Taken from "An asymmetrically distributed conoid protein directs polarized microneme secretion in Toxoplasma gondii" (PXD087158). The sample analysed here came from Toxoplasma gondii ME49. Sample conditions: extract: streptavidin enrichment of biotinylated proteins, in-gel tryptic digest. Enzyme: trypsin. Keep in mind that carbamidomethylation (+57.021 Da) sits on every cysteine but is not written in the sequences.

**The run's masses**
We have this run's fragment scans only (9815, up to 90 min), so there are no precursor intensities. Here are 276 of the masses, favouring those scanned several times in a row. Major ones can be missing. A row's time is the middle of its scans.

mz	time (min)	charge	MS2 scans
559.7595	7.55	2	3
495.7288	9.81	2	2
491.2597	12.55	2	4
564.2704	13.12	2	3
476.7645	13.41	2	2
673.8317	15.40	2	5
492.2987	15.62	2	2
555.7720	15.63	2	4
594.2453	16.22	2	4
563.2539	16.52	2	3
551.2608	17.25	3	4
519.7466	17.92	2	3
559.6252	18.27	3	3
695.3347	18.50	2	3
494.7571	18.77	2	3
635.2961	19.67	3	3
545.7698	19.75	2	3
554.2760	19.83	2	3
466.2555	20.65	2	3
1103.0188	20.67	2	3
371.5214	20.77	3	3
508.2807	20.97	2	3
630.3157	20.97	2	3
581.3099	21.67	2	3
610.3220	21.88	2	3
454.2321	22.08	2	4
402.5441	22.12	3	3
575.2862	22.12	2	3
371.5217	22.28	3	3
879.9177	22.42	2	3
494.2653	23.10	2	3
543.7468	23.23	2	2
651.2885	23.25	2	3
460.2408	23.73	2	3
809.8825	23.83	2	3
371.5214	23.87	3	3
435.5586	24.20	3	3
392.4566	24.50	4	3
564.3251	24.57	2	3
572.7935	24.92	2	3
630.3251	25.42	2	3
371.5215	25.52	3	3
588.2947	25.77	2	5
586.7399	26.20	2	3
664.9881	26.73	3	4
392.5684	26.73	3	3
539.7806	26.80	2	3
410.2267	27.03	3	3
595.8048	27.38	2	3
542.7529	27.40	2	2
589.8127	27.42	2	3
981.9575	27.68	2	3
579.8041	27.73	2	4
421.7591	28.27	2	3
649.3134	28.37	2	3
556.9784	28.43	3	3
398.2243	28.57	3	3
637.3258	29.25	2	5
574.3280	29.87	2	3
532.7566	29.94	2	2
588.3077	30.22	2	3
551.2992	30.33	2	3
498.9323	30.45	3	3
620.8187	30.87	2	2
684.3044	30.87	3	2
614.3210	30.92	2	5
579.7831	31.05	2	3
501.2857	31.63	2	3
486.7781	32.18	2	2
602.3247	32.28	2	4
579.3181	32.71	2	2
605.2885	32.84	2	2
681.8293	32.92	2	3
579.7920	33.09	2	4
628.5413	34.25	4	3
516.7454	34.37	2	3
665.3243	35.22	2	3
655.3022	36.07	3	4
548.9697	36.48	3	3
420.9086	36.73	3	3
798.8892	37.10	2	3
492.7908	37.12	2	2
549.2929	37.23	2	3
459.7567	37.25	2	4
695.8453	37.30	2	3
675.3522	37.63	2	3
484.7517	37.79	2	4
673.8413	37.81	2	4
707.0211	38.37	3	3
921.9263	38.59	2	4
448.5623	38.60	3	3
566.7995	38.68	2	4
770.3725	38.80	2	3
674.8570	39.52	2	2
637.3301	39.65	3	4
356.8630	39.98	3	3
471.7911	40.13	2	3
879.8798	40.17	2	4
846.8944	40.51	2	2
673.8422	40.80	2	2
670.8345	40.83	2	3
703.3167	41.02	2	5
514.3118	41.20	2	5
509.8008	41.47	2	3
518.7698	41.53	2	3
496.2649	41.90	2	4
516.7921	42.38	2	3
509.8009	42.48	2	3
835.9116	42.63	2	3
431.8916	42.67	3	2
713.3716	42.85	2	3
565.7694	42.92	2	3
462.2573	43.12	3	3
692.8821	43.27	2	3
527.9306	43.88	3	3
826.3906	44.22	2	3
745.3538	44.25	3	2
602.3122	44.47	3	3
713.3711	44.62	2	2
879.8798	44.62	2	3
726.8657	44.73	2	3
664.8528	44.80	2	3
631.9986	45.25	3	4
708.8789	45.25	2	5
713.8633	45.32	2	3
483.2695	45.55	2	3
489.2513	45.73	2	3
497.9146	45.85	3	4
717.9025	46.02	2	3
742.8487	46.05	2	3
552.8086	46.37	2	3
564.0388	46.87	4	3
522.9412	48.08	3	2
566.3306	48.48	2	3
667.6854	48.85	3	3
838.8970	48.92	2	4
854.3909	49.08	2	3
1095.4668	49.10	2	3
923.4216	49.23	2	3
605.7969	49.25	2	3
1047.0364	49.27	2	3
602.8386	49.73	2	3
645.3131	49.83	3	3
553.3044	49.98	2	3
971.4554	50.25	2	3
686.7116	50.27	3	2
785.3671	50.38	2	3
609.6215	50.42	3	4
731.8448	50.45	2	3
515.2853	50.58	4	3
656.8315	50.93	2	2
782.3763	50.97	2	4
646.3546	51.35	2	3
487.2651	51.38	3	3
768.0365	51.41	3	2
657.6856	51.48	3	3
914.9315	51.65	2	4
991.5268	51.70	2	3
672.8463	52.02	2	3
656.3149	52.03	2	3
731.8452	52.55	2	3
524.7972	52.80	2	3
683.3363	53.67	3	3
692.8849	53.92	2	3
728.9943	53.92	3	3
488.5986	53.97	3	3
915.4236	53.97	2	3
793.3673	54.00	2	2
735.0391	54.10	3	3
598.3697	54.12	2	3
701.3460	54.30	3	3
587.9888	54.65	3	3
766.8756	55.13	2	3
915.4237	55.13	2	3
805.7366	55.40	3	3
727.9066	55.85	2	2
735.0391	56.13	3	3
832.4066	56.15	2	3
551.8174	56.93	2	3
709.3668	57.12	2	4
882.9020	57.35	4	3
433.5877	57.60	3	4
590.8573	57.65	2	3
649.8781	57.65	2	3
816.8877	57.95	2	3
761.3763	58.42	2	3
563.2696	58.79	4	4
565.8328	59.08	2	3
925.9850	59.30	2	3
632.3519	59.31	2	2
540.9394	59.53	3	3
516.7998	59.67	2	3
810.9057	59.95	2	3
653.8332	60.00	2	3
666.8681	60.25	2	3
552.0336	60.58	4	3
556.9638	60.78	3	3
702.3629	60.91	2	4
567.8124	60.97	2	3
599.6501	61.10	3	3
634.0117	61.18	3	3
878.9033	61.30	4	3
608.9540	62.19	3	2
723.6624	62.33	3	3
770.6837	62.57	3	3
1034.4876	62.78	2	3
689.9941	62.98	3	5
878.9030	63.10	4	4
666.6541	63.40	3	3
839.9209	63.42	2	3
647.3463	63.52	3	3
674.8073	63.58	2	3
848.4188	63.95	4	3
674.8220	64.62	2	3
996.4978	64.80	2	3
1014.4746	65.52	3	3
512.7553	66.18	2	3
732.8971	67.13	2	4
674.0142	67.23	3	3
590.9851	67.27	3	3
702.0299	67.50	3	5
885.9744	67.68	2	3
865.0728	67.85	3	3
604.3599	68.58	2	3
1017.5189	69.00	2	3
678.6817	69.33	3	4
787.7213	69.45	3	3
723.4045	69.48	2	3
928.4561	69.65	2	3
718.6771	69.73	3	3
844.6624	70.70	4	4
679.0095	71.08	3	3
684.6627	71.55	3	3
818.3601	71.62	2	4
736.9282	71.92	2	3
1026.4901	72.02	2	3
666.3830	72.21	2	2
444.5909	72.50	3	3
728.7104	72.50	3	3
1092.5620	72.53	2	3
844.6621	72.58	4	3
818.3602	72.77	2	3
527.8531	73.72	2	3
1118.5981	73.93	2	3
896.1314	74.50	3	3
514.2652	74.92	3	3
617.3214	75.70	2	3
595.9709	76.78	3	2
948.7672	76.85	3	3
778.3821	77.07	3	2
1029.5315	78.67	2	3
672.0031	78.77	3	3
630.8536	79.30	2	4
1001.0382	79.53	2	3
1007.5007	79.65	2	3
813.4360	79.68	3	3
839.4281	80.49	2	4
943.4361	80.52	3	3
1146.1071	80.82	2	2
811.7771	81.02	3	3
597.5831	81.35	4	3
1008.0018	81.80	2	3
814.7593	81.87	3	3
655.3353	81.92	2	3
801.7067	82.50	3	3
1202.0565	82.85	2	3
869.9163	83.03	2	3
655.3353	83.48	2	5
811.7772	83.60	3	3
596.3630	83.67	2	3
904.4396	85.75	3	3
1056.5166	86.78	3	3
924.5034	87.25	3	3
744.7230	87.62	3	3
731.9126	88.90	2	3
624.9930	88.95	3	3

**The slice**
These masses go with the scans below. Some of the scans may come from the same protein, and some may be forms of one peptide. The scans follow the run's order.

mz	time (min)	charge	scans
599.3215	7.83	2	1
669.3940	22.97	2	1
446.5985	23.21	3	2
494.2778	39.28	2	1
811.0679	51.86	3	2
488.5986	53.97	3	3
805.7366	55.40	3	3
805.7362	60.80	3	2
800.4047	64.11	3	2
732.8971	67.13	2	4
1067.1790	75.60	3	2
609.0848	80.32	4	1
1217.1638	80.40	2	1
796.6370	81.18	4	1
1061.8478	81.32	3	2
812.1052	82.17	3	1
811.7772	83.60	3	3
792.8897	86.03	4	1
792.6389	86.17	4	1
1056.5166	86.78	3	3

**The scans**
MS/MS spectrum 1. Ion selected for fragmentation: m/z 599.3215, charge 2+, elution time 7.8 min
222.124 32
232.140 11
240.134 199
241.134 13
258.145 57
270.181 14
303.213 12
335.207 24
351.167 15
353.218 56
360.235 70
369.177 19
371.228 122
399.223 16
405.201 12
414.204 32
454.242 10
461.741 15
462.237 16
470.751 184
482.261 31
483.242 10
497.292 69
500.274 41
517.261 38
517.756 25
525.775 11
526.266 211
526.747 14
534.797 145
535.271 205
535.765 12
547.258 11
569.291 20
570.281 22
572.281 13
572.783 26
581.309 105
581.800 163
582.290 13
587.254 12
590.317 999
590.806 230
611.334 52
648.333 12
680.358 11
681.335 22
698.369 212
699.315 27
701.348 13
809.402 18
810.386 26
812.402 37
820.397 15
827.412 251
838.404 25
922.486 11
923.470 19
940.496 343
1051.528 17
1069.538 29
Ion assignments: 240.13: b2-H2O | 241.13: b2-H2O M+1 | 258.15: b2 | 303.21: y2 | 353.22: b3-H2O | 360.24: y3 | 371.23: b3 | 405.20: y7-H2O(2+) | 414.20: y7(2+) | 461.74: y8-H2O(2+) | 462.24: y8-NH3(2+) | 470.75: y8(2+) | 482.26: b4-H2O | 483.24: b4-NH3 | 497.29: y4 | 500.27: b4 | 517.26: b9-H2O(2+) | 517.76: b9-NH3(2+) | 526.27: b9(2+) | 534.80: y9(2+) | 569.29: b5-H2O | 570.28: b5-NH3 | 590.32: precursor-H2O(2+) | 590.81: precursor-NH3(2+) | 611.33: y5 | 680.36: y6-H2O | 681.34: y6-NH3 | 698.37: y6 | 701.35: b6 | 809.40: y7-H2O | 810.39: y7-NH3 | 820.40: b7-H2O | 827.41: y7 | 838.40: b7 | 922.49: y8-H2O | 923.47: y8-NH3 | 940.50: y8 | 1051.53: b9
Best candidate: EKLESNHGRK [99%]
Protein: pyruvate carboxylase (TGME49_284190, S8F846)

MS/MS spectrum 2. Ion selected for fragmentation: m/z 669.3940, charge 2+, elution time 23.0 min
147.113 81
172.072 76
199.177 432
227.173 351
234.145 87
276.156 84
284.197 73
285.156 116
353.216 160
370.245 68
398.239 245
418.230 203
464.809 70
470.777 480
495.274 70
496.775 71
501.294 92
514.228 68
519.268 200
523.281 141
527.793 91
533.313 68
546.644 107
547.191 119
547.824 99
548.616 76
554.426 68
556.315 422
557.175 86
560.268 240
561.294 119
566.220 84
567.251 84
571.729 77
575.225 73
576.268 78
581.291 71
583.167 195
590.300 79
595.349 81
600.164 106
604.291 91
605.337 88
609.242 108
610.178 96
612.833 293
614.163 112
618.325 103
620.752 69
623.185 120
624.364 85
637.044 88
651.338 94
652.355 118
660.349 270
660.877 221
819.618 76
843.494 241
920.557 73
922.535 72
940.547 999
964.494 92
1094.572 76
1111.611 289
Ion assignments: 147.11: y1 | 172.07: GN internal | 227.17: b2 | 234.15: y2 | 284.20: b3 | 285.16: LGN internal | 370.25: a4 | 398.24: b4 | 418.23: y4 | 470.78: y9(2+) | 660.88: precursor-NH3(2+) | 843.49: y8 | 920.56: b9 | 922.54: y9-H2O | 940.55: y9 | 1111.61: y11
Best candidate: LLGNPPKVTPSSK [99%]
Protein: pyruvate carboxylase (TGME49_284190, S8F846)

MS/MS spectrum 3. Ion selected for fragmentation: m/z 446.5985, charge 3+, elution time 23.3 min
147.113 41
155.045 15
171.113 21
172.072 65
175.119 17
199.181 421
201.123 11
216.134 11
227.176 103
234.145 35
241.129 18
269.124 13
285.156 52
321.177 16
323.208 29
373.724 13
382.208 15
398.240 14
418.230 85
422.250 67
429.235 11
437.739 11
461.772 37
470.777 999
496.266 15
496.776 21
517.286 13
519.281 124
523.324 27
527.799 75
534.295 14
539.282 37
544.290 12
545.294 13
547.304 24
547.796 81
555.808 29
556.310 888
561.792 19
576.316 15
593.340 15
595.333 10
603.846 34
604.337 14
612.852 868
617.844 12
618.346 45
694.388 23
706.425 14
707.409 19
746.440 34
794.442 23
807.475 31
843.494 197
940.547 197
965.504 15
The same neutral mass as scan 2, in a different charge state and at about the same time. Shared peaks include scan 2's b2, b4, y1, y2, y4, y8, y9 and y9(2+).
Ion assignments: 147.11: y1 | 171.11: LG internal | 172.07: GN internal | 199.18: a2 | 201.12: VT internal | 216.13: y2-H2O | 227.18: b2 | 234.15: y2 | 269.12: GNP internal | 285.16: LGN internal | 321.18: y3 | 323.21: PPK internal | 373.72: y7(2+) | 382.21: LGNP internal | 398.24: b4 | 418.23: y4 | 422.25: y8(2+) | 461.77: y9-H2O(2+) | 470.78: y9(2+) | 519.28: y5 | 523.32: PPKVT internal | 527.80: y10(2+) | 547.30: y11-H2O(2+) | 547.80: y11-NH3(2+) | 556.31: y11(2+) | 603.85: y12-H2O(2+) | 604.34: y12-NH3(2+) | 612.85: y12(2+) | 618.35: y6 | 746.44: y7 | 843.49: y8 | 940.55: y9
Best candidate: LLGNPPKVTPSSK [99%]
Protein: pyruvate carboxylase (TGME49_284190, S8F846)

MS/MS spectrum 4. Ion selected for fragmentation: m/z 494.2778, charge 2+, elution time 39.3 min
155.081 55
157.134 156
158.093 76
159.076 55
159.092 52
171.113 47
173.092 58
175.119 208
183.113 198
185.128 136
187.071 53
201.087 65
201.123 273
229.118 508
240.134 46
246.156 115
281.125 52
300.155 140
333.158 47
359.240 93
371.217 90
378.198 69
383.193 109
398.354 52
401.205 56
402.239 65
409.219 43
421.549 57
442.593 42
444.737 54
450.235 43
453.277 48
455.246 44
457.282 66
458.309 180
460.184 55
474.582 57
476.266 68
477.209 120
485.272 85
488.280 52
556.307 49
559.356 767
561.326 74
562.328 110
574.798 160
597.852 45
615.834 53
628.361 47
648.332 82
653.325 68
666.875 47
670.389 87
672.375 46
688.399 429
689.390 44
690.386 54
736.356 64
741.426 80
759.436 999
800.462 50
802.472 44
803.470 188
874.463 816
Ion assignments: 157.13: LA-CO internal | 158.09: y1-NH3 | 159.08: DA-CO internal | 173.09: AE-CO internal | 175.12: y1 | 185.13: LA internal | 187.07: DA internal | 201.09: AE internal | 201.12: a2 | 229.12: b2 | 246.16: y2 | 300.16: b3 | 359.24: y3 | 371.22: y7-H2O(2+) | 401.21: AETV internal | 458.31: y4 | 485.27: precursor-H2O(2+) | 559.36: y5 | 670.39: y6-H2O | 688.40: y6 | 741.43: y7-H2O | 759.44: y7 | 874.46: y8
Best candidate: LDAETVLAR [99%]
Protein: pyruvate carboxylase (TGME49_284190, S8F846)

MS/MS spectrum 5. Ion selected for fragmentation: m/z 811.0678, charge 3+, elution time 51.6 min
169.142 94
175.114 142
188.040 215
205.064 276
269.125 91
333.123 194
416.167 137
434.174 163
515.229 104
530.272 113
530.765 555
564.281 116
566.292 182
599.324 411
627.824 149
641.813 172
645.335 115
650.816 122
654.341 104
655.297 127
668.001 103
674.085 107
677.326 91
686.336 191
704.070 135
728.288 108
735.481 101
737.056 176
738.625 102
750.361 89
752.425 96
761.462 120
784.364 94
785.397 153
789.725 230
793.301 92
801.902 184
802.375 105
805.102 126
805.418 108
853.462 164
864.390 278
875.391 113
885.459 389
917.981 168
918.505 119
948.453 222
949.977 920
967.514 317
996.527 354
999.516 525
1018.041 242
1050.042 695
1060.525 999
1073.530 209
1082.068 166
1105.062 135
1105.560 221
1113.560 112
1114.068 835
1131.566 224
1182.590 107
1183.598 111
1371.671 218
Ion assignments: 205.06: b2 | 269.13: b3-CH4SO | 333.12: b3 | 434.17: b4 | 515.23: b5-H2O | 530.77: y8(2+) | 564.28: y4 | 641.81: b13-H2O(2+) | 650.82: b13(2+) | 677.33: b14-H2O(2+) | 686.34: b14(2+) | 750.36: y5 | 853.46: y16-CH4SO(2+) | 885.46: y16(2+) | 917.98: y17-CH4SO(2+) | 949.98: y17(2+) | 967.51: y18-CH4SO(2+) | 996.53: y8-CH4SO | 999.52: y18(2+) | 1018.04: y19-CH4SO(2+) | 1050.04: y19(2+) | 1060.53: y8 | 1082.07: y20-CH4SO(2+) | 1105.06: y20-H2O(2+) | 1105.56: y20-NH3(2+) | 1113.56: y9-H2O | 1114.07: y20(2+) | 1131.57: y9 | 1371.67: b14
Best candidate: GM[+15.9949]QTVEGRPGASLAPVNWM[+15.9949]EIR [99%]
Protein: pyruvate carboxylase (TGME49_284190, S8F846)

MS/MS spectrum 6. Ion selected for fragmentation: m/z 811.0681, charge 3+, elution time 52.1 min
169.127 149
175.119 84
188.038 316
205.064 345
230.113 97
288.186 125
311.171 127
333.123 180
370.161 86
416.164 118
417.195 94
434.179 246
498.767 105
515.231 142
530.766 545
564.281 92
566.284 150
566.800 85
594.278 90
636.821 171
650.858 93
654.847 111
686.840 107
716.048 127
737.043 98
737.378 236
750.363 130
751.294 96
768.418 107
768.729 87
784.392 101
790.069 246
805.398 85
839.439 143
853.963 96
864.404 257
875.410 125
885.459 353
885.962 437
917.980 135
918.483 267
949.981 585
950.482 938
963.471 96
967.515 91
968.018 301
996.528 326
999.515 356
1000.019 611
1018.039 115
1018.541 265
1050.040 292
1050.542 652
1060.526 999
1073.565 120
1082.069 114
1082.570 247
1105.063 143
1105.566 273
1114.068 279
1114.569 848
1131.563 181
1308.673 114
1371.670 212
The same precursor as scan 5. Shared peaks include scan 5's y8, y8(2+), y9, y16(2+), y17(2+), y18(2+), y19(2+) and y20(2+).
Ion assignments: 175.12: y1 | 205.06: b2 | 230.11: QT internal | 311.17: PVN internal | 333.12: b3 | 416.16: b4-H2O | 498.77: y8-CH4SO(2+) | 515.23: b5-H2O | 530.77: y8(2+) | 564.28: y4 | 566.28: y9(2+) | 594.28: b12(2+) | 750.36: y5 | 784.39: b16(2+) | 805.40: precursor-NH3(3+) | 864.40: y6 | 875.41: b8 | 885.46: y16(2+) | 885.96: y16(2+) M+1 | 917.98: y17-CH4SO(2+) | 918.48: y17-CH4SO(2+) M+1 | 949.98: y17(2+) | 950.48: y17(2+) M+1 | 963.47: y7 | 967.52: y18-CH4SO(2+) | 996.53: y8-CH4SO | 999.52: y18(2+) | 1000.02: y18(2+) M+1 | 1018.04: y19-CH4SO(2+) | 1018.54: y19-CH4SO(2+) M+1 | 1050.04: y19(2+) | 1050.54: y19(2+) M+1 | 1060.53: y8 | 1082.07: y20-CH4SO(2+) | 1082.57: y20-CH4SO(2+) M+1 | 1105.06: y20-H2O(2+) | 1105.57: y20-H2O(2+) M+1 | 1114.07: y20(2+) | 1131.56: y9 | 1371.67: b14
Best candidate: GM[+15.9949]QTVEGRPGASLAPVNWM[+15.9949]EIR [99%]
Protein: pyruvate carboxylase (TGME49_284190, S8F846)

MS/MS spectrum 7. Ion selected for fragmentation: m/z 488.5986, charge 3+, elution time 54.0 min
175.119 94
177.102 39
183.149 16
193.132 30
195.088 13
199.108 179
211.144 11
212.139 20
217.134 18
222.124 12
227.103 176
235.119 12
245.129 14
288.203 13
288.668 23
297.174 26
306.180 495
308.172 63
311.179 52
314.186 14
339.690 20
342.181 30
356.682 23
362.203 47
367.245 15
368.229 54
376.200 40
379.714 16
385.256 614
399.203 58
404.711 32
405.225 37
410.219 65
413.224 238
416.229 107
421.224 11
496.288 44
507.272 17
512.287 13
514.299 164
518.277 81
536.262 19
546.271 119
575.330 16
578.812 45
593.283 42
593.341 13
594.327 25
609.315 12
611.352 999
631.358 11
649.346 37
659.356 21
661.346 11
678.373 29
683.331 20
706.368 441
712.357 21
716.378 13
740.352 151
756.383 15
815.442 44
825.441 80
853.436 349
Ion assignments: 175.12: y1 | 183.15: PL-CO internal | 193.13: y3(2+) | 195.09: GH internal | 199.11: PE-CO internal | 211.14: PL internal | 217.13: PF-CO internal | 227.10: PE internal | 235.12: HP internal | 245.13: PF internal | 288.20: y2 | 297.17: y5-H2O(2+) | 306.18: y5(2+) | 308.17: b3 | 342.18: PPF internal | 367.25: y3-H2O | 368.23: y3-NH3 | 379.71: y6(2+) | 385.26: y3 | 399.20: PPFG internal | 405.23: b4 | 496.29: y4-H2O | 514.30: y4 | 546.27: PPFGF internal | 578.81: y10(2+) | 593.34: y5-H2O | 594.33: y5-NH3 | 611.35: y5 | 649.35: b6 | 678.37: a7 | 706.37: b7 | 815.44: y7 | 825.44: a8 | 853.44: b8
Best candidate: IGHPPFGFPEPLR [99%]
Protein: pyruvate carboxylase (TGME49_284190, S8F846)

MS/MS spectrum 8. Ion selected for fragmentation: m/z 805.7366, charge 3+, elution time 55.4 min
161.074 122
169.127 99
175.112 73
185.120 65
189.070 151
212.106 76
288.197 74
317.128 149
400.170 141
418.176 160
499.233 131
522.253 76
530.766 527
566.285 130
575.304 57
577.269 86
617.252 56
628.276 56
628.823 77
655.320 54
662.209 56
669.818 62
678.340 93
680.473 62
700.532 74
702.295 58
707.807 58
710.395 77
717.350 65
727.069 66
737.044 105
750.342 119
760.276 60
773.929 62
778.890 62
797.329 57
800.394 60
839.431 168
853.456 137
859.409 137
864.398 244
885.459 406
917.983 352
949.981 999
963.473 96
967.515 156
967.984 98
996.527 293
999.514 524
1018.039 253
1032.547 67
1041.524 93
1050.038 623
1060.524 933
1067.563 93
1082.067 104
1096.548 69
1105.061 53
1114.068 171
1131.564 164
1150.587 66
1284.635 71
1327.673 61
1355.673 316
Against scan 5, this peptide measures about 15.99 Da lighter. Recurring here: that scan's y8, y8(2+), y9, y16(2+), y17(2+), y18(2+), y19(2+) and y20(2+). Moved by the same mass, divided by the ion's charge: scan 5's b2 to 189.07, b3 to 317.13, b4 to 418.18, b14 to 1355.67, b14(2+) to 678.34.
Ion assignments: 161.07: a2 | 189.07: b2 | 317.13: b3 | 418.18: b4 | 499.23: b5-H2O | 522.25: y8-NH3(2+) | 530.77: y8(2+) | 566.29: y9(2+) | 577.27: b12-H2O(2+) | 628.28: b6-H2O | 678.34: b14(2+) | 853.46: y16-CH4SO(2+) | 859.41: b8 | 864.40: y6 | 885.46: y16(2+) | 917.98: y17-CH4SO(2+) | 949.98: y17(2+) | 963.47: y7 | 967.52: y18-CH4SO(2+) | 996.53: y8-CH4SO | 999.51: y18(2+) | 1018.04: y19-CH4SO(2+) | 1041.52: y19-NH3(2+) | 1050.04: y19(2+) | 1060.52: y8 | 1067.56: y9-CH4SO | 1082.07: y20-CH4SO(2+) | 1105.06: y20-H2O(2+) | 1114.07: y20(2+) | 1131.56: y9 | 1284.64: b13 | 1327.67: a14 | 1355.67: b14
Best candidate: GMQTVEGRPGASLAPVNWM[+15.9949]EIR [90%]
Protein: pyruvate carboxylase (TGME49_284190, S8F846)

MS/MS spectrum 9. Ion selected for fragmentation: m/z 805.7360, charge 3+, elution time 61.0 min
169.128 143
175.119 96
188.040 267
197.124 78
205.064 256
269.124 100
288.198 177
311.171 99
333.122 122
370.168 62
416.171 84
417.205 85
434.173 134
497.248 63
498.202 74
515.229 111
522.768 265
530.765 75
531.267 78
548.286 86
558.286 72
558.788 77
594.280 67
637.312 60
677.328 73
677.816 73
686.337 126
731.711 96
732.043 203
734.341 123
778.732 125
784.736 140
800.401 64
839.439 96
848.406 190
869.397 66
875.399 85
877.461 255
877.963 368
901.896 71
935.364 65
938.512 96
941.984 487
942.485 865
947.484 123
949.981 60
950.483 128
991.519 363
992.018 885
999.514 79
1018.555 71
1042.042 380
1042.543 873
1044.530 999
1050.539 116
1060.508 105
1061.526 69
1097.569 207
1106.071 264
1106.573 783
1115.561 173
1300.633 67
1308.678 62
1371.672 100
Relative to scan 5, the neutral mass is about 16.00 Da lighter. Shared peaks include that scan's b2, b3, b4, b14 and b14(2+). Shifted by that mass, divided by the ion's charge: that scan's y4 to 548.29, y8 to 1044.53, y8(2+) to 522.77, y9 to 1115.56, y16(2+) to 877.46.
Ion assignments: 175.12: y1 | 205.06: b2 | 269.12: b3-CH4SO | 311.17: PVN internal | 333.12: b3 | 434.17: b4 | 497.25: PVNW internal | 515.23: b5-H2O | 522.77: y8(2+) | 548.29: y4 | 558.29: y9(2+) | 558.79: y9(2+) M+1 | 594.28: b12(2+) | 677.33: b14-H2O(2+) | 686.34: b14(2+) | 848.41: y6 | 875.40: b8 | 877.46: y16(2+) | 877.96: y16(2+) M+1 | 941.98: y17(2+) | 942.49: y17(2+) M+1 | 947.48: y7 | 991.52: y18(2+) | 1042.04: y19(2+) | 1042.54: y19(2+) M+1 | 1044.53: y8 | 1106.07: y20(2+) | 1115.56: y9 | 1300.63: b13 | 1371.67: b14
Best candidate: GM[+15.9949]QTVEGRPGASLAPVNWMEIR [99%]
Protein: pyruvate carboxylase (TGME49_284190, S8F846)

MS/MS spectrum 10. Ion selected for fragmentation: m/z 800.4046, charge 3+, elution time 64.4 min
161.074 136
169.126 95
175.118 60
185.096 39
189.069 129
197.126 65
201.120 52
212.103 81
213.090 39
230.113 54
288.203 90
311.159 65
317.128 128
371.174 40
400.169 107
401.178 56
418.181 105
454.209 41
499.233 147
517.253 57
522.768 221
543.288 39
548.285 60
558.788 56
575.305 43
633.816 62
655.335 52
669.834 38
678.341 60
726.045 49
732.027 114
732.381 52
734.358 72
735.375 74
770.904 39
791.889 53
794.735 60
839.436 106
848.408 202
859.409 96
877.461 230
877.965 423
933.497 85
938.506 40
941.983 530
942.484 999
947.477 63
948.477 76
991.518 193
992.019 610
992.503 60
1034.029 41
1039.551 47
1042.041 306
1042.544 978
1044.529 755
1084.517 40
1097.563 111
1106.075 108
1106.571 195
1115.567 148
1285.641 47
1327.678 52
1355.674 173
Compared with scan 9, this peptide measures about 15.99 Da lighter. Shared peaks include scan 9's y8, y8(2+), y9, y16(2+), y17(2+), y18(2+), y19(2+) and y20(2+). Shifted by that mass, divided by the ion's charge: that scan's b2 to 189.07, b3 to 317.13, b8 to 859.41, b14 to 1355.67, b14(2+) to 678.34.
Ion assignments: 161.07: a2 | 175.12: y1 | 189.07: b2 | 197.13: PV internal | 212.10: QT-H2O internal | 230.11: QT internal | 288.20: y2 | 317.13: b3 | 400.17: b4-H2O | 499.23: b5-H2O | 522.77: y8(2+) | 548.29: y4 | 633.82: b13-H2O(2+) | 678.34: b14(2+) | 734.36: y5 | 770.90: y14(2+) | 794.74: precursor-NH3(3+) | 848.41: y6 | 859.41: b8 | 877.46: y16(2+) | 877.97: y16(2+) M+1 | 941.98: y17(2+) | 942.48: y17(2+) M+1 | 947.48: y7 | 991.52: y18(2+) | 1042.04: y19(2+) | 1044.53: y8 | 1084.52: b11 | 1097.56: y9-H2O | 1106.08: y20(2+) | 1106.57: y20(2+) M+1 | 1115.57: y9 | 1327.68: a14 | 1355.67: b14
Best candidate: GMQTVEGRPGASLAPVNWMEIR [99%]
Protein: pyruvate carboxylase (TGME49_284190, S8F846)

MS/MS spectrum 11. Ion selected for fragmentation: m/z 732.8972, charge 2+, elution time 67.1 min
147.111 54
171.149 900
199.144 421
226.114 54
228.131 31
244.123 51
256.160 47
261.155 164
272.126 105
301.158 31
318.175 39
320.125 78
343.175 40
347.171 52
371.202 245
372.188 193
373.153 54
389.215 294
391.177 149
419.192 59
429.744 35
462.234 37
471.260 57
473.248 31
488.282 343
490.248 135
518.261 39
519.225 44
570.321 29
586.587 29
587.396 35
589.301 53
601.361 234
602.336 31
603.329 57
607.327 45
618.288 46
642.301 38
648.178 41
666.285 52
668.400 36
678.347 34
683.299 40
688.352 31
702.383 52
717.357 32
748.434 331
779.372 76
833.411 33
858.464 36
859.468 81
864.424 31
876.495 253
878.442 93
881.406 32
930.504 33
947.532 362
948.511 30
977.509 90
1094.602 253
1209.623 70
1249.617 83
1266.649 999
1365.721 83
Ion assignments: 147.11: y1 | 171.15: a2 | 199.14: b2 | 261.16: y2 | 272.13: VGD internal | 320.13: GDF internal | 347.17: FAQ internal | 371.20: y3-H2O | 372.19: y3-NH3 | 389.22: y3 | 419.19: VGDF internal | 471.26: y4-NH3 | 488.28: y4 | 518.26: b5 | 589.30: b6 | 601.36: y5 | 717.36: b7 | 748.43: y6 | 859.47: y7-NH3 | 864.42: b8 | 876.50: y7 | 930.50: y8-NH3 | 947.53: y8 | 977.51: b9 | 1094.60: y9 | 1209.62: y10 | 1249.62: y11-NH3 | 1266.65: y11 | 1365.72: y12
Best candidate: VVGDFAQFLVQNK [99%]
Protein: pyruvate carboxylase (TGME49_284190, S8F846)

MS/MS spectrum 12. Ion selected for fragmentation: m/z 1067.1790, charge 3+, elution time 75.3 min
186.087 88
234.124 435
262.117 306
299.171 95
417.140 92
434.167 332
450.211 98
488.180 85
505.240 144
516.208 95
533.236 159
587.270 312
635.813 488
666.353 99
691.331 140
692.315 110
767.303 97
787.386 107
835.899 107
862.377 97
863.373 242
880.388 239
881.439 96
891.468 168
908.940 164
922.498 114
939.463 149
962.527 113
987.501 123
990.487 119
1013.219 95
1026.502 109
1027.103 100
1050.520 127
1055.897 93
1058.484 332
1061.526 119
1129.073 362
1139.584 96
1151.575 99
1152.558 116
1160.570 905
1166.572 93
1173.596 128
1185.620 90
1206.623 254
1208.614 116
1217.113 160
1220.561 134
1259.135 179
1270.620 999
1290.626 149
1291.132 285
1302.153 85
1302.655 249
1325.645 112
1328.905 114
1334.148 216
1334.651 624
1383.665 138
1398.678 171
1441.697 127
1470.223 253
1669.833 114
Ion assignments: 234.12: a2 | 262.12: b2 | 299.17: GLQ internal | 417.14: b4-NH3 | 434.17: b4 | 450.21: y4 | 505.24: a5 | 516.21: b5-NH3 | 533.24: b5 | 587.27: y5 | 635.81: y12(2+) | 691.33: y13-NH3(2+) | 767.30: b7 | 787.39: y7 | 862.38: b8-H2O | 880.39: b8 | 987.50: y9 | 990.49: y18(2+) | 1061.53: y20(2+) | 1151.58: y22-H2O(2+) | 1160.57: y22(2+) | 1206.62: y12-CH4SO | 1217.11: y23(2+) | 1220.56: b12 | 1270.62: y12 | 1290.63: y24(2+) | 1291.13: y24(2+) M+1 | 1302.15: y25-CH4SO(2+) | 1302.66: y25-CH4SO(2+) M+1 | 1325.65: y25-NH3(2+) | 1334.15: y25(2+) | 1334.65: y25(2+) M+1 | 1398.68: y13 | 1669.83: y16
Best candidate: NFGDVSM[+15.9949]LPTAAYFTGLQPGESITVHM[+15.9949]AGR [99%]
Protein: pyruvate carboxylase (TGME49_284190, S8F846)

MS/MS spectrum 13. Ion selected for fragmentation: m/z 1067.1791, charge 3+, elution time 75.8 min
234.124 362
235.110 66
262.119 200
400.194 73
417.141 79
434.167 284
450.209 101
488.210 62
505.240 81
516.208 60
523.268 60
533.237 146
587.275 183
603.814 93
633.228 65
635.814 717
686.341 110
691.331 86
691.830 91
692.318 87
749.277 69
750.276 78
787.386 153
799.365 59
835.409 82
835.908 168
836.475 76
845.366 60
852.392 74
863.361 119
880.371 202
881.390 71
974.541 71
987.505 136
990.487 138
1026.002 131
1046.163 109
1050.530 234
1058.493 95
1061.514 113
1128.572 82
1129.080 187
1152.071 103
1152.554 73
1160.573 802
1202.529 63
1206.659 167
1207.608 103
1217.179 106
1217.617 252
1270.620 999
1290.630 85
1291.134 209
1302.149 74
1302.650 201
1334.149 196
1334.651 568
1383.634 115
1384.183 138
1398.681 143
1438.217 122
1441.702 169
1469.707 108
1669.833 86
Same precursor as scan 12. Shared peaks include that scan's y12(2+), y13, y16, y18(2+), y20(2+), y22(2+), y24(2+) and y25(2+).
Ion assignments: 234.12: a2 | 262.12: b2 | 417.14: b4-NH3 | 434.17: b4 | 450.21: y4 | 505.24: a5 | 516.21: b5-NH3 | 533.24: b5 | 587.28: y5 | 603.81: y12-CH4SO(2+) | 635.81: y12(2+) | 686.34: y6 | 691.33: y13-NH3(2+) | 691.83: y13-NH3(2+) M+1 | 750.28: b7-NH3 | 787.39: y7 | 836.48: y8-CH4SO | 863.36: b8-NH3 | 987.51: y9 | 990.49: y18(2+) | 1026.00: y19(2+) | 1061.51: y20(2+) | 1128.57: y22-CH4SO(2+) | 1129.08: y22-CH4SO(2+) M+1 | 1160.57: y22(2+) | 1270.62: y12 | 1290.63: y24(2+) | 1291.13: y24(2+) M+1 | 1302.15: y25-CH4SO(2+) | 1302.65: y25-CH4SO(2+) M+1 | 1334.15: y25(2+) | 1334.65: y25(2+) M+1 | 1383.63: b13 | 1398.68: y13 | 1469.71: y28(2+) | 1669.83: y16
Best candidate: NFGDVSM[+15.9949]LPTAAYFTGLQPGESITVHM[+15.9949]AGR [99%]
Protein: pyruvate carboxylase (TGME49_284190, S8F846)

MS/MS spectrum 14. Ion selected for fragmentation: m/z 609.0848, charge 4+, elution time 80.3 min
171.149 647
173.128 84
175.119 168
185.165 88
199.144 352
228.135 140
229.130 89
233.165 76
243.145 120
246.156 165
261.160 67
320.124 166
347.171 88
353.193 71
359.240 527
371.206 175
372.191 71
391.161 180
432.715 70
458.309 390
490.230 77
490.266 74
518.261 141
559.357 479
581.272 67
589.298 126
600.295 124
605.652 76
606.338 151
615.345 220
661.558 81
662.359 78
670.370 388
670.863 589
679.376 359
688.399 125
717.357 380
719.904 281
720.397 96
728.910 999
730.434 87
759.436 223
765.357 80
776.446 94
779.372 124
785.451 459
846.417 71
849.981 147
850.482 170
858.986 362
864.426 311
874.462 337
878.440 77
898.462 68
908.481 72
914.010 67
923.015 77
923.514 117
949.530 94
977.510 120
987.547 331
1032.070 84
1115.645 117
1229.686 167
Relative to scan 11, this peptide measures about 968.53 Da heavier. Recurring here: that scan's b2, b5, b6, b7, b8 and b9. Shifted by that mass: that scan's y1 to 1115.65 (y10 here), y2 to 1229.69 (y11 here).
Ion assignments: 171.15: a2 | 175.12: y1 | 199.14: b2 | 228.14: VQ internal | 229.13: y2-NH3 | 233.17: FL-CO internal | 243.15: NK internal | 246.16: y2 | 261.16: FL internal | 320.12: GDF internal | 347.17: FAQ internal | 359.24: y3 | 371.21: QNK internal | 391.16: GDFA internal | 458.31: y4 | 490.27: a5 | 518.26: b5 | 559.36: y5 | 589.30: b6 | 606.34: y11-H2O(2+) | 615.35: y11(2+) | 670.37: y12-H2O(2+) | 670.86: y12-NH3(2+) | 679.38: y12(2+) | 688.40: y6 | 717.36: b7 | 719.90: y13-H2O(2+) | 720.40: y13-NH3(2+) | 728.91: y13(2+) | 759.44: y7 | 776.45: y14-H2O(2+) | 785.45: y14(2+) | 846.42: b8-H2O | 849.98: y15-H2O(2+) | 850.48: y15-H2O(2+) M+1 | 858.99: y15(2+) | 864.43: b8 | 874.46: y8 | 914.01: y16-H2O(2+) | 923.02: y16(2+) | 923.51: y16(2+) M+1 | 949.53: y17-H2O(2+) | 977.51: b9 | 987.55: y9 | 1032.07: y18(2+) | 1115.65: y10 | 1229.69: y11
Best candidate: VVGDFAQFLVQNKLDAETVLAR [99%]
Protein: pyruvate carboxylase (TGME49_284190, S8F846)

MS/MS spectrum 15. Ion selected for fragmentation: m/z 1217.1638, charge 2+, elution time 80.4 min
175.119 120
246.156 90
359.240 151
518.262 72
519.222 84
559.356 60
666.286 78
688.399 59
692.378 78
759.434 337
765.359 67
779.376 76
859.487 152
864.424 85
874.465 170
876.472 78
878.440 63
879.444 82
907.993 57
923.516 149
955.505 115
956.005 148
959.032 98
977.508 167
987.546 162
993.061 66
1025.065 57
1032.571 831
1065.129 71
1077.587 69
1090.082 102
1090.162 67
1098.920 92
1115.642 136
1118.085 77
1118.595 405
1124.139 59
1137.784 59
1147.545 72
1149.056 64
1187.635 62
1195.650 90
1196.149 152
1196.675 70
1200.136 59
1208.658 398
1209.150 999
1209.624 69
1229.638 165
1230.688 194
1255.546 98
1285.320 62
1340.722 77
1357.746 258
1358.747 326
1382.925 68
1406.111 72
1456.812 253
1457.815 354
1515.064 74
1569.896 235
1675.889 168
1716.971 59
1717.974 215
The same neutral mass as scan 14, at another charge and at about the same time. Shared peaks include scan 14's y2, y3, y5, y6, y7, y8, y9 and y10.
Ion assignments: 175.12: y1 | 246.16: y2 | 359.24: y3 | 518.26: b5 | 559.36: y5 | 688.40: y6 | 759.43: y7 | 864.42: b8 | 874.47: y8 | 977.51: b9 | 987.55: y9 | 1115.64: y10 | 1118.09: y20(2+) | 1208.66: precursor-NH3(2+) | 1209.15: precursor-NH3(2+) M+1 | 1340.72: y12-NH3 | 1357.75: y12 | 1358.75: y12 M+1 | 1456.81: y13 | 1457.82: y13 M+1 | 1569.90: y14 | 1716.97: y15
Best candidate: VVGDFAQFLVQNKLDAETVLAR [99%]
Protein: pyruvate carboxylase (TGME49_284190, S8F846)

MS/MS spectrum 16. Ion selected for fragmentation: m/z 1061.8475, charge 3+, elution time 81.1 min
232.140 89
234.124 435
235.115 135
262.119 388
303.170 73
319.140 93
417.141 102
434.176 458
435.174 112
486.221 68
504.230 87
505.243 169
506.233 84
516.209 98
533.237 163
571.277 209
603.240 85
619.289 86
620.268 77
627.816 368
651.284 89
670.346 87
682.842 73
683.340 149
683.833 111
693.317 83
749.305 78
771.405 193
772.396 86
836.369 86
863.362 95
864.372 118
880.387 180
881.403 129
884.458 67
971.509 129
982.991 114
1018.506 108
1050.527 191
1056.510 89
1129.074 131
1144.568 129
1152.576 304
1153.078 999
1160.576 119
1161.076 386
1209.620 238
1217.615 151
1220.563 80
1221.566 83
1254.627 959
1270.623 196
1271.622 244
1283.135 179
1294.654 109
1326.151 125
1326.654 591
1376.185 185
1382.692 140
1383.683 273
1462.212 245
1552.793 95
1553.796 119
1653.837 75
Relative to scan 12, this peptide measures about 15.99 Da lighter. Shared peaks include that scan's b2, b5, b8 and b12. Shifted by that mass, divided by the ion's charge: that scan's y5 to 571.28, y9 to 971.51, y12 to 1254.63, y12(2+) to 627.82, y13 to 1382.69.
Ion assignments: 232.14: y2 | 234.12: a2 | 262.12: b2 | 319.14: b3 | 417.14: b4-NH3 | 505.24: a5 | 516.21: b5-NH3 | 533.24: b5 | 571.28: y5 | 603.24: b6-NH3 | 620.27: b6 | 627.82: y12(2+) | 670.35: y6 | 682.84: y13-H2O(2+) | 863.36: b8-NH3 | 880.39: b8 | 971.51: y9 | 1152.58: y22(2+) | 1220.56: b12 | 1221.57: b12 M+1 | 1254.63: y12 | 1326.15: y25(2+) | 1382.69: y13 | 1552.79: y15 | 1553.80: y15 M+1 | 1653.84: y16
Best candidate: NFGDVSM[+15.9949]LPTAAYFTGLQPGESITVHMAGR [99%]
Protein: pyruvate carboxylase (TGME49_284190, S8F846)

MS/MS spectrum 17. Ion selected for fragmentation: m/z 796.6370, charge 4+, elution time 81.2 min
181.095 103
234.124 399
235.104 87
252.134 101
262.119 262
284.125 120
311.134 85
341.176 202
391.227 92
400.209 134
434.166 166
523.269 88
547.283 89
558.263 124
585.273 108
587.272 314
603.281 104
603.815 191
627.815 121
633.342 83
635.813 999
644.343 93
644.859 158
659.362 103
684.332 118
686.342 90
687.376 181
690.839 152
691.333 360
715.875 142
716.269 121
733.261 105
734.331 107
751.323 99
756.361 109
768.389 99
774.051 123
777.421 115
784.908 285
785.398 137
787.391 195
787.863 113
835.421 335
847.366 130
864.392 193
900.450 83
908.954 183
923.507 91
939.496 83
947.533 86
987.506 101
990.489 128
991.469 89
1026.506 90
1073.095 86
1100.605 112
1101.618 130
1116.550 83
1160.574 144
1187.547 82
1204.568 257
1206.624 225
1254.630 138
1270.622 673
Against scan 12, the neutral mass is about 16.00 Da lighter. Shared peaks include scan 12's b4, y5, y7, y9, y12, y12(2+), y18(2+) and y22(2+). Shifted by that mass: that scan's b8 to 864.39, b12 to 1204.57.
Ion assignments: 234.12: a2 | 262.12: b2 | 284.13: PGE internal | 434.17: b4 | 587.27: y5 | 603.82: y12-CH4SO(2+) | 635.81: y12(2+) | 686.34: y6 | 690.84: y13-H2O(2+) | 691.33: y13-NH3(2+) | 774.05: y22(3+) | 787.39: y7 | 835.42: y16(2+) | 847.37: b8-NH3 | 864.39: b8 | 900.45: y17-NH3(2+) | 908.95: y17(2+) | 923.51: y9-CH4SO | 987.51: y9 | 990.49: y18(2+) | 1116.55: y10 | 1160.57: y22(2+) | 1187.55: b12-NH3 | 1204.57: b12 | 1206.62: y12-CH4SO | 1270.62: y12
Best candidate: NFGDVSMLPTAAYFTGLQPGESITVHM[+15.9949]AGR [99%]
Protein: pyruvate carboxylase (TGME49_284190, S8F846)

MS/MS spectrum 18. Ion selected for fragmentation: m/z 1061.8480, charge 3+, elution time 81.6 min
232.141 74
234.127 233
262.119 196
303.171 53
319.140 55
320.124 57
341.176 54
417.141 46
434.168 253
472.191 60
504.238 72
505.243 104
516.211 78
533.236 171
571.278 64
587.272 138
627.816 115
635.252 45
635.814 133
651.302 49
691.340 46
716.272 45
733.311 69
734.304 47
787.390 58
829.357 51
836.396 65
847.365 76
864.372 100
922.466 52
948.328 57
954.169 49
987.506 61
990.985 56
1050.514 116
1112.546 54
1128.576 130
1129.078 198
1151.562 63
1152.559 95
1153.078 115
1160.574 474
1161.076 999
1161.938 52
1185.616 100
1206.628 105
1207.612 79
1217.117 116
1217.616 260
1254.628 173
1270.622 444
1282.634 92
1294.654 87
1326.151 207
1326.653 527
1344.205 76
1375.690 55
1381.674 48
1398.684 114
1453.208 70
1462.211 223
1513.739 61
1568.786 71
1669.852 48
The same precursor as scan 16. A modification may sit on another residue here, which would move the fragments between the two sites. Recurring here: that scan's b2, b3, b5, y2 and y25(2+).
Ion assignments: 232.14: y2 | 234.13: a2 | 262.12: b2 | 319.14: b3 | 320.12: FGD internal | 417.14: b4-NH3 | 434.17: b4 | 505.24: a5 | 516.21: b5-NH3 | 533.24: b5 | 587.27: y5 | 635.81: y12(2+) | 787.39: y7 | 847.37: b8-NH3 | 987.51: y9 | 1128.58: y22-CH4SO(2+) | 1129.08: y22-CH4SO(2+) M+1 | 1151.56: y22-H2O(2+) | 1160.57: y22(2+) | 1161.08: y22(2+) M+1 | 1206.63: y12-CH4SO | 1217.12: y23(2+) | 1217.62: y23(2+) M+1 | 1270.62: y12 | 1282.63: y24(2+) | 1326.15: y25(2+) | 1326.65: y25(2+) M+1 | 1375.69: y26(2+) | 1398.68: y13 | 1453.21: y28-NH3(2+) | 1568.79: y15
Best candidate: NFGDVSMLPTAAYFTGLQPGESITVHM[+15.9949]AGR [99%]
Protein: pyruvate carboxylase (TGME49_284190, S8F846)

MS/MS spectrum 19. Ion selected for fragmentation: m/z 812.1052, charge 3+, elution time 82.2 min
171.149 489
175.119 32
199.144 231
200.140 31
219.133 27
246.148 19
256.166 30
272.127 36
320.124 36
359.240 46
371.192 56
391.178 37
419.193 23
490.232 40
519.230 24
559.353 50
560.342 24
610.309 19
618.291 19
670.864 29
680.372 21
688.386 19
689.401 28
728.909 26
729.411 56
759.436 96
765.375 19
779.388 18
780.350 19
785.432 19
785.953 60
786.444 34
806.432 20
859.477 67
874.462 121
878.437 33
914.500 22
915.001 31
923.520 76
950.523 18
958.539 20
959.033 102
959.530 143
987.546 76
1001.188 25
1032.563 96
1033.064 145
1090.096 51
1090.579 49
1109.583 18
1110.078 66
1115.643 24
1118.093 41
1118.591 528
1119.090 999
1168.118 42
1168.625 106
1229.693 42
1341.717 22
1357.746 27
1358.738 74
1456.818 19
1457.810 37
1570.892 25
Compared with scan 15, the neutral mass is about 0.98 Da heavier. Shared peaks include that scan's y1, y3, y5, y7, y8, y9 and y10. Moved by the same mass, divided by the ion's charge: scan 15's y12 to 1358.74, y13 to 1457.81, y14 to 1570.89, y20(2+) to 1118.59.
Ion assignments: 171.15: a2 | 175.12: y1 | 199.14: b2 | 256.17: b3 | 320.12: GDF internal | 359.24: y3 | 371.19: b4 | 419.19: VGDF internal | 559.35: y5 | 670.86: y12-H2O(2+) | 729.41: y13(2+) | 759.44: y7 | 785.95: y14(2+) | 806.43: precursor-NH3(3+) | 859.48: y15(2+) | 874.46: y8 | 914.50: y16-H2O(2+) | 915.00: y16-NH3(2+) | 923.52: y16(2+) | 950.52: y17-NH3(2+) | 959.03: y17(2+) | 959.53: y17(2+) M+1 | 987.55: y9 | 1032.56: y18(2+) | 1033.06: y18(2+) M+1 | 1109.58: y20-H2O(2+) | 1110.08: y20-NH3(2+) | 1115.64: y10 | 1118.59: y20(2+) | 1119.09: y20(2+) M+1 | 1168.12: y21(2+) | 1168.63: y21(2+) M+1 | 1229.69: y11 | 1341.72: y12-NH3 | 1358.74: y12 | 1457.81: y13 | 1570.89: y14
Best candidate: VVGDFAQFLVQ[+0.9840]NKLDAETVLAR [65%]; else VVGDFAQFLVQN[+0.9840]KLDAETVLAR [35%]
The site of the modification is ambiguous.
Protein: pyruvate carboxylase (TGME49_284190, S8F846)

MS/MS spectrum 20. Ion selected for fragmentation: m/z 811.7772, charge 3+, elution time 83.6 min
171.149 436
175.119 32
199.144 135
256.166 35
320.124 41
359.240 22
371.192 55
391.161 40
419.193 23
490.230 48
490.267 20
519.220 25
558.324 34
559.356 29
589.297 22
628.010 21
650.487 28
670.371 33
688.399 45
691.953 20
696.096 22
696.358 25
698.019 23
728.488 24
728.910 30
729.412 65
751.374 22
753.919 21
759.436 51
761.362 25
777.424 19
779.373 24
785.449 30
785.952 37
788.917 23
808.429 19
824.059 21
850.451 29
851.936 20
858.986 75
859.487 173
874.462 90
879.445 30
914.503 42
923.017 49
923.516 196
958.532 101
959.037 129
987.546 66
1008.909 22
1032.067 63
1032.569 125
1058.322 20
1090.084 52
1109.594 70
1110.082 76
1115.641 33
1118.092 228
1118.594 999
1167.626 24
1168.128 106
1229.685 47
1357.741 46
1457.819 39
The same neutral mass as scan 14, in a different charge state, but 3 min later. Recurring here: that scan's y9, y10, y11, y13(2+), y14(2+), y15(2+), y16(2+) and y18(2+).
Ion assignments: 171.15: a2 | 175.12: y1 | 199.14: b2 | 256.17: b3 | 320.12: GDF internal | 359.24: y3 | 371.19: b4 | 391.16: GDFA internal | 419.19: VGDF internal | 558.32: y10(2+) | 559.36: y5 | 589.30: b6 | 670.37: y12-H2O(2+) | 688.40: y6 | 728.91: y13(2+) | 759.44: y7 | 785.45: y14(2+) | 785.95: y14(2+) M+1 | 858.99: y15(2+) | 874.46: y8 | 914.50: y16-NH3(2+) | 923.02: y16(2+) | 958.53: y17(2+) | 959.04: y17(2+) M+1 | 987.55: y9 | 1032.07: y18(2+) | 1032.57: y18(2+) M+1 | 1115.64: y10 | 1118.09: y20(2+) | 1167.63: y21(2+) | 1229.69: y11 | 1357.74: y12
Best candidate: VVGDFAQFLVQNKLDAETVLAR [99%]
Protein: pyruvate carboxylase (TGME49_284190, S8F846)

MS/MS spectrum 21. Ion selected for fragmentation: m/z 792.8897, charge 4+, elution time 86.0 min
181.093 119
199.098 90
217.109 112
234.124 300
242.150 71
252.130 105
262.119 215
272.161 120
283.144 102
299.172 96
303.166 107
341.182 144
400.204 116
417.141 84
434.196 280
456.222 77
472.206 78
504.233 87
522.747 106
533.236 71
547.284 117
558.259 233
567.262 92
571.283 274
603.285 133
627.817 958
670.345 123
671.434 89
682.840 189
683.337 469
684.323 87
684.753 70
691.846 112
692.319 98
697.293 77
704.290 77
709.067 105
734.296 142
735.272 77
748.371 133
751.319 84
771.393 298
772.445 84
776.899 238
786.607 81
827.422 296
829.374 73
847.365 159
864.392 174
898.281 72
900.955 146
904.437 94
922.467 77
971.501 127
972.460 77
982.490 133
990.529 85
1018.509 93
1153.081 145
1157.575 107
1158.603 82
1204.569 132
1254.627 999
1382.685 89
Ion assignments: 234.12: a2 | 242.15: LQ internal | 262.12: b2 | 272.16: TGL internal | 299.17: GLQ internal | 341.18: PTAA internal | 417.14: b4-NH3 | 533.24: b5 | 571.28: y5 | 627.82: y12(2+) | 670.35: y6 | 682.84: y13-H2O(2+) | 683.34: y13-NH3(2+) | 691.85: y13(2+) | 771.39: y7 | 776.90: y15(2+) | 827.42: y16(2+) | 847.37: b8-NH3 | 864.39: b8 | 900.96: y17(2+) | 971.50: y9 | 982.49: y18(2+) | 1018.51: y29(3+) | 1157.58: y11 | 1204.57: b12 | 1254.63: y12 | 1382.69: y13
Best candidate: NFGDVSMLPTAAYFTGLQPGESITVHMAGR selected as M+1 [99%]
Protein: pyruvate carboxylase (TGME49_284190, S8F846)

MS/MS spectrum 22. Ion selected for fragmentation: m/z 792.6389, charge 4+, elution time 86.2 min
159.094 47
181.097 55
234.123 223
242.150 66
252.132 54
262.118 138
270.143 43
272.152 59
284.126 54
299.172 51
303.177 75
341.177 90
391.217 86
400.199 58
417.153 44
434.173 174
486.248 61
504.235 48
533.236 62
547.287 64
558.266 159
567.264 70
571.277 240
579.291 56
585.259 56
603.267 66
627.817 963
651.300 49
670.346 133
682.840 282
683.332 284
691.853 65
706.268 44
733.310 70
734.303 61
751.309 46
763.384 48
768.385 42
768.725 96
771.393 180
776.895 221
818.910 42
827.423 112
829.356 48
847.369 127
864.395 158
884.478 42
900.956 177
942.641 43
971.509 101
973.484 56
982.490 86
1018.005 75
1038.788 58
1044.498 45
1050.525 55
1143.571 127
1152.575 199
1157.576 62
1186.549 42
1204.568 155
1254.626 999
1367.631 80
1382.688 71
Compared with scan 17, this peptide measures about 15.99 Da lighter. The peaks in common include that scan's b2, b8 and b12. Shifted by that mass: that scan's y5 to 571.28, y6 to 670.35, y7 to 771.39, y9 to 971.51, y12 to 1254.63.
Ion assignments: 234.12: a2 | 242.15: LQ internal | 262.12: b2 | 270.14: PTA internal | 284.13: PGE internal | 299.17: GLQ internal | 303.18: y3 | 533.24: b5 | 571.28: y5 | 579.29: y11(2+) | 627.82: y12(2+) | 670.35: y6 | 682.84: y13-H2O(2+) | 683.33: y13-NH3(2+) | 691.85: y13(2+) | 751.31: b7 | 768.39: y15-NH3(2+) | 768.73: y22(3+) | 771.39: y7 | 776.90: y15(2+) | 818.91: y16-NH3(2+) | 827.42: y16(2+) | 847.37: b8-NH3 | 864.40: b8 | 884.48: y8 | 900.96: y17(2+) | 971.51: y9 | 973.48: y18-H2O(2+) | 982.49: y18(2+) | 1018.01: y19(2+) | 1143.57: y22-H2O(2+) | 1152.58: y22(2+) | 1157.58: y11 | 1186.55: b12-H2O | 1204.57: b12 | 1254.63: y12 | 1367.63: b13 | 1382.69: y13
Best candidate: NFGDVSMLPTAAYFTGLQPGESITVHMAGR [99%]
Protein: pyruvate carboxylase (TGME49_284190, S8F846)

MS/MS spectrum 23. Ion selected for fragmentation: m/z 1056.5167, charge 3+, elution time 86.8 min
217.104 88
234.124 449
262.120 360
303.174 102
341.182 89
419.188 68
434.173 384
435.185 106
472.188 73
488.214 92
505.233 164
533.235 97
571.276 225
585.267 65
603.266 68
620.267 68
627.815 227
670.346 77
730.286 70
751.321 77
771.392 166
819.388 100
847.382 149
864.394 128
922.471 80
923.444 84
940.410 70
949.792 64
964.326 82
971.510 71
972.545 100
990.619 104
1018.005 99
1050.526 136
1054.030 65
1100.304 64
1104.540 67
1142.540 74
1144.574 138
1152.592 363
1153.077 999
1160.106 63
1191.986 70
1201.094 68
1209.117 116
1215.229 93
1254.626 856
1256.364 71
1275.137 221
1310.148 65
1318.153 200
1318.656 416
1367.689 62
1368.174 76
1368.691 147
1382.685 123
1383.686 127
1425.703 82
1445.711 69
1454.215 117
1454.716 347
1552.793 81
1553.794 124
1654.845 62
Same neutral mass as scan 22, at another charge. The peaks in common include that scan's y5, y6, y7, y9, y12, y12(2+), y13 and y19(2+).
Ion assignments: 234.12: a2 | 262.12: b2 | 303.17: y3 | 341.18: PTAA internal | 434.17: b4 | 533.24: b5 | 571.28: y5 | 620.27: b6 | 627.82: y12(2+) | 670.35: y6 | 771.39: y7 | 864.39: b8 | 971.51: y9 | 1018.01: y19(2+) | 1209.12: y23(2+) | 1254.63: y12 | 1318.15: y25(2+) | 1318.66: y25(2+) M+1 | 1382.69: y13 | 1383.69: y13 M+1 | 1552.79: y15 | 1553.79: y15 M+1
Best candidate: NFGDVSMLPTAAYFTGLQPGESITVHMAGR [99%]
Protein: pyruvate carboxylase (TGME49_284190, S8F846)

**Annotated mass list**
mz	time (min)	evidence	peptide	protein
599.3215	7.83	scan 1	EKLESNHGRK	pyruvate carboxylase (S8F846)
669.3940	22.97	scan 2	LLGNPPKVTPSSK	pyruvate carboxylase (S8F846)
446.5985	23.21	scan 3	LLGNPPKVTPSSK	pyruvate carboxylase (S8F846)
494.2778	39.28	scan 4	LDAETVLAR	pyruvate carboxylase (S8F846)
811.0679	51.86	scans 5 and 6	GM[+15.9949]QTVEGRPGASLAPVNWM[+15.9949]EIR	pyruvate carboxylase (S8F846)
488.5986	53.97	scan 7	IGHPPFGFPEPLR	pyruvate carboxylase (S8F846)
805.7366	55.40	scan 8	GMQTVEGRPGASLAPVNWM[+15.9949]EIR	pyruvate carboxylase (S8F846)
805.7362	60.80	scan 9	GM[+15.9949]QTVEGRPGASLAPVNWMEIR	pyruvate carboxylase (S8F846)
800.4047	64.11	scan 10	GMQTVEGRPGASLAPVNWMEIR	pyruvate carboxylase (S8F846)
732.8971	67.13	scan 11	VVGDFAQFLVQNK	pyruvate carboxylase (S8F846)
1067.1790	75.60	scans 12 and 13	NFGDVSM[+15.9949]LPTAAYFTGLQPGESITVHM[+15.9949]AGR	pyruvate carboxylase (S8F846)
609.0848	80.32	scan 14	VVGDFAQFLVQNKLDAETVLAR	pyruvate carboxylase (S8F846)
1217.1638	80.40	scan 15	VVGDFAQFLVQNKLDAETVLAR	pyruvate carboxylase (S8F846)
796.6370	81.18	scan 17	NFGDVSMLPTAAYFTGLQPGESITVHM[+15.9949]AGR	pyruvate carboxylase (S8F846)
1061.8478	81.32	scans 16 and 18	NFGDVSM[+15.9949]LPTAAYFTGLQPGESITVHMAGR	pyruvate carboxylase (S8F846)
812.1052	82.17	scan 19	VVGDFAQFLVQ[+0.9840]NKLDAETVLAR (site uncertain)	pyruvate carboxylase (S8F846)
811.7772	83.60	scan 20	VVGDFAQFLVQNKLDAETVLAR	pyruvate carboxylase (S8F846)
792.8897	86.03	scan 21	NFGDVSMLPTAAYFTGLQPGESITVHMAGR selected as M+1	pyruvate carboxylase (S8F846)
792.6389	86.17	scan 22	NFGDVSMLPTAAYFTGLQPGESITVHMAGR	pyruvate carboxylase (S8F846)
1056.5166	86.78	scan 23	NFGDVSMLPTAAYFTGLQPGESITVHMAGR	pyruvate carboxylase (S8F846)

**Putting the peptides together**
- Scans 1, 2, 3, 4, 5, 6, 7, 8, 9, 10, 11, 12, 13, 14, 15, 16, 17, 18, 19, 20, 21, 22 and 23: 8 peptides of pyruvate carboxylase (TGME49_284190, S8F846). These scans cover residues 1114-1148, 1166-1178, 1184-1215 and 1240-1269 of its 1391 residues.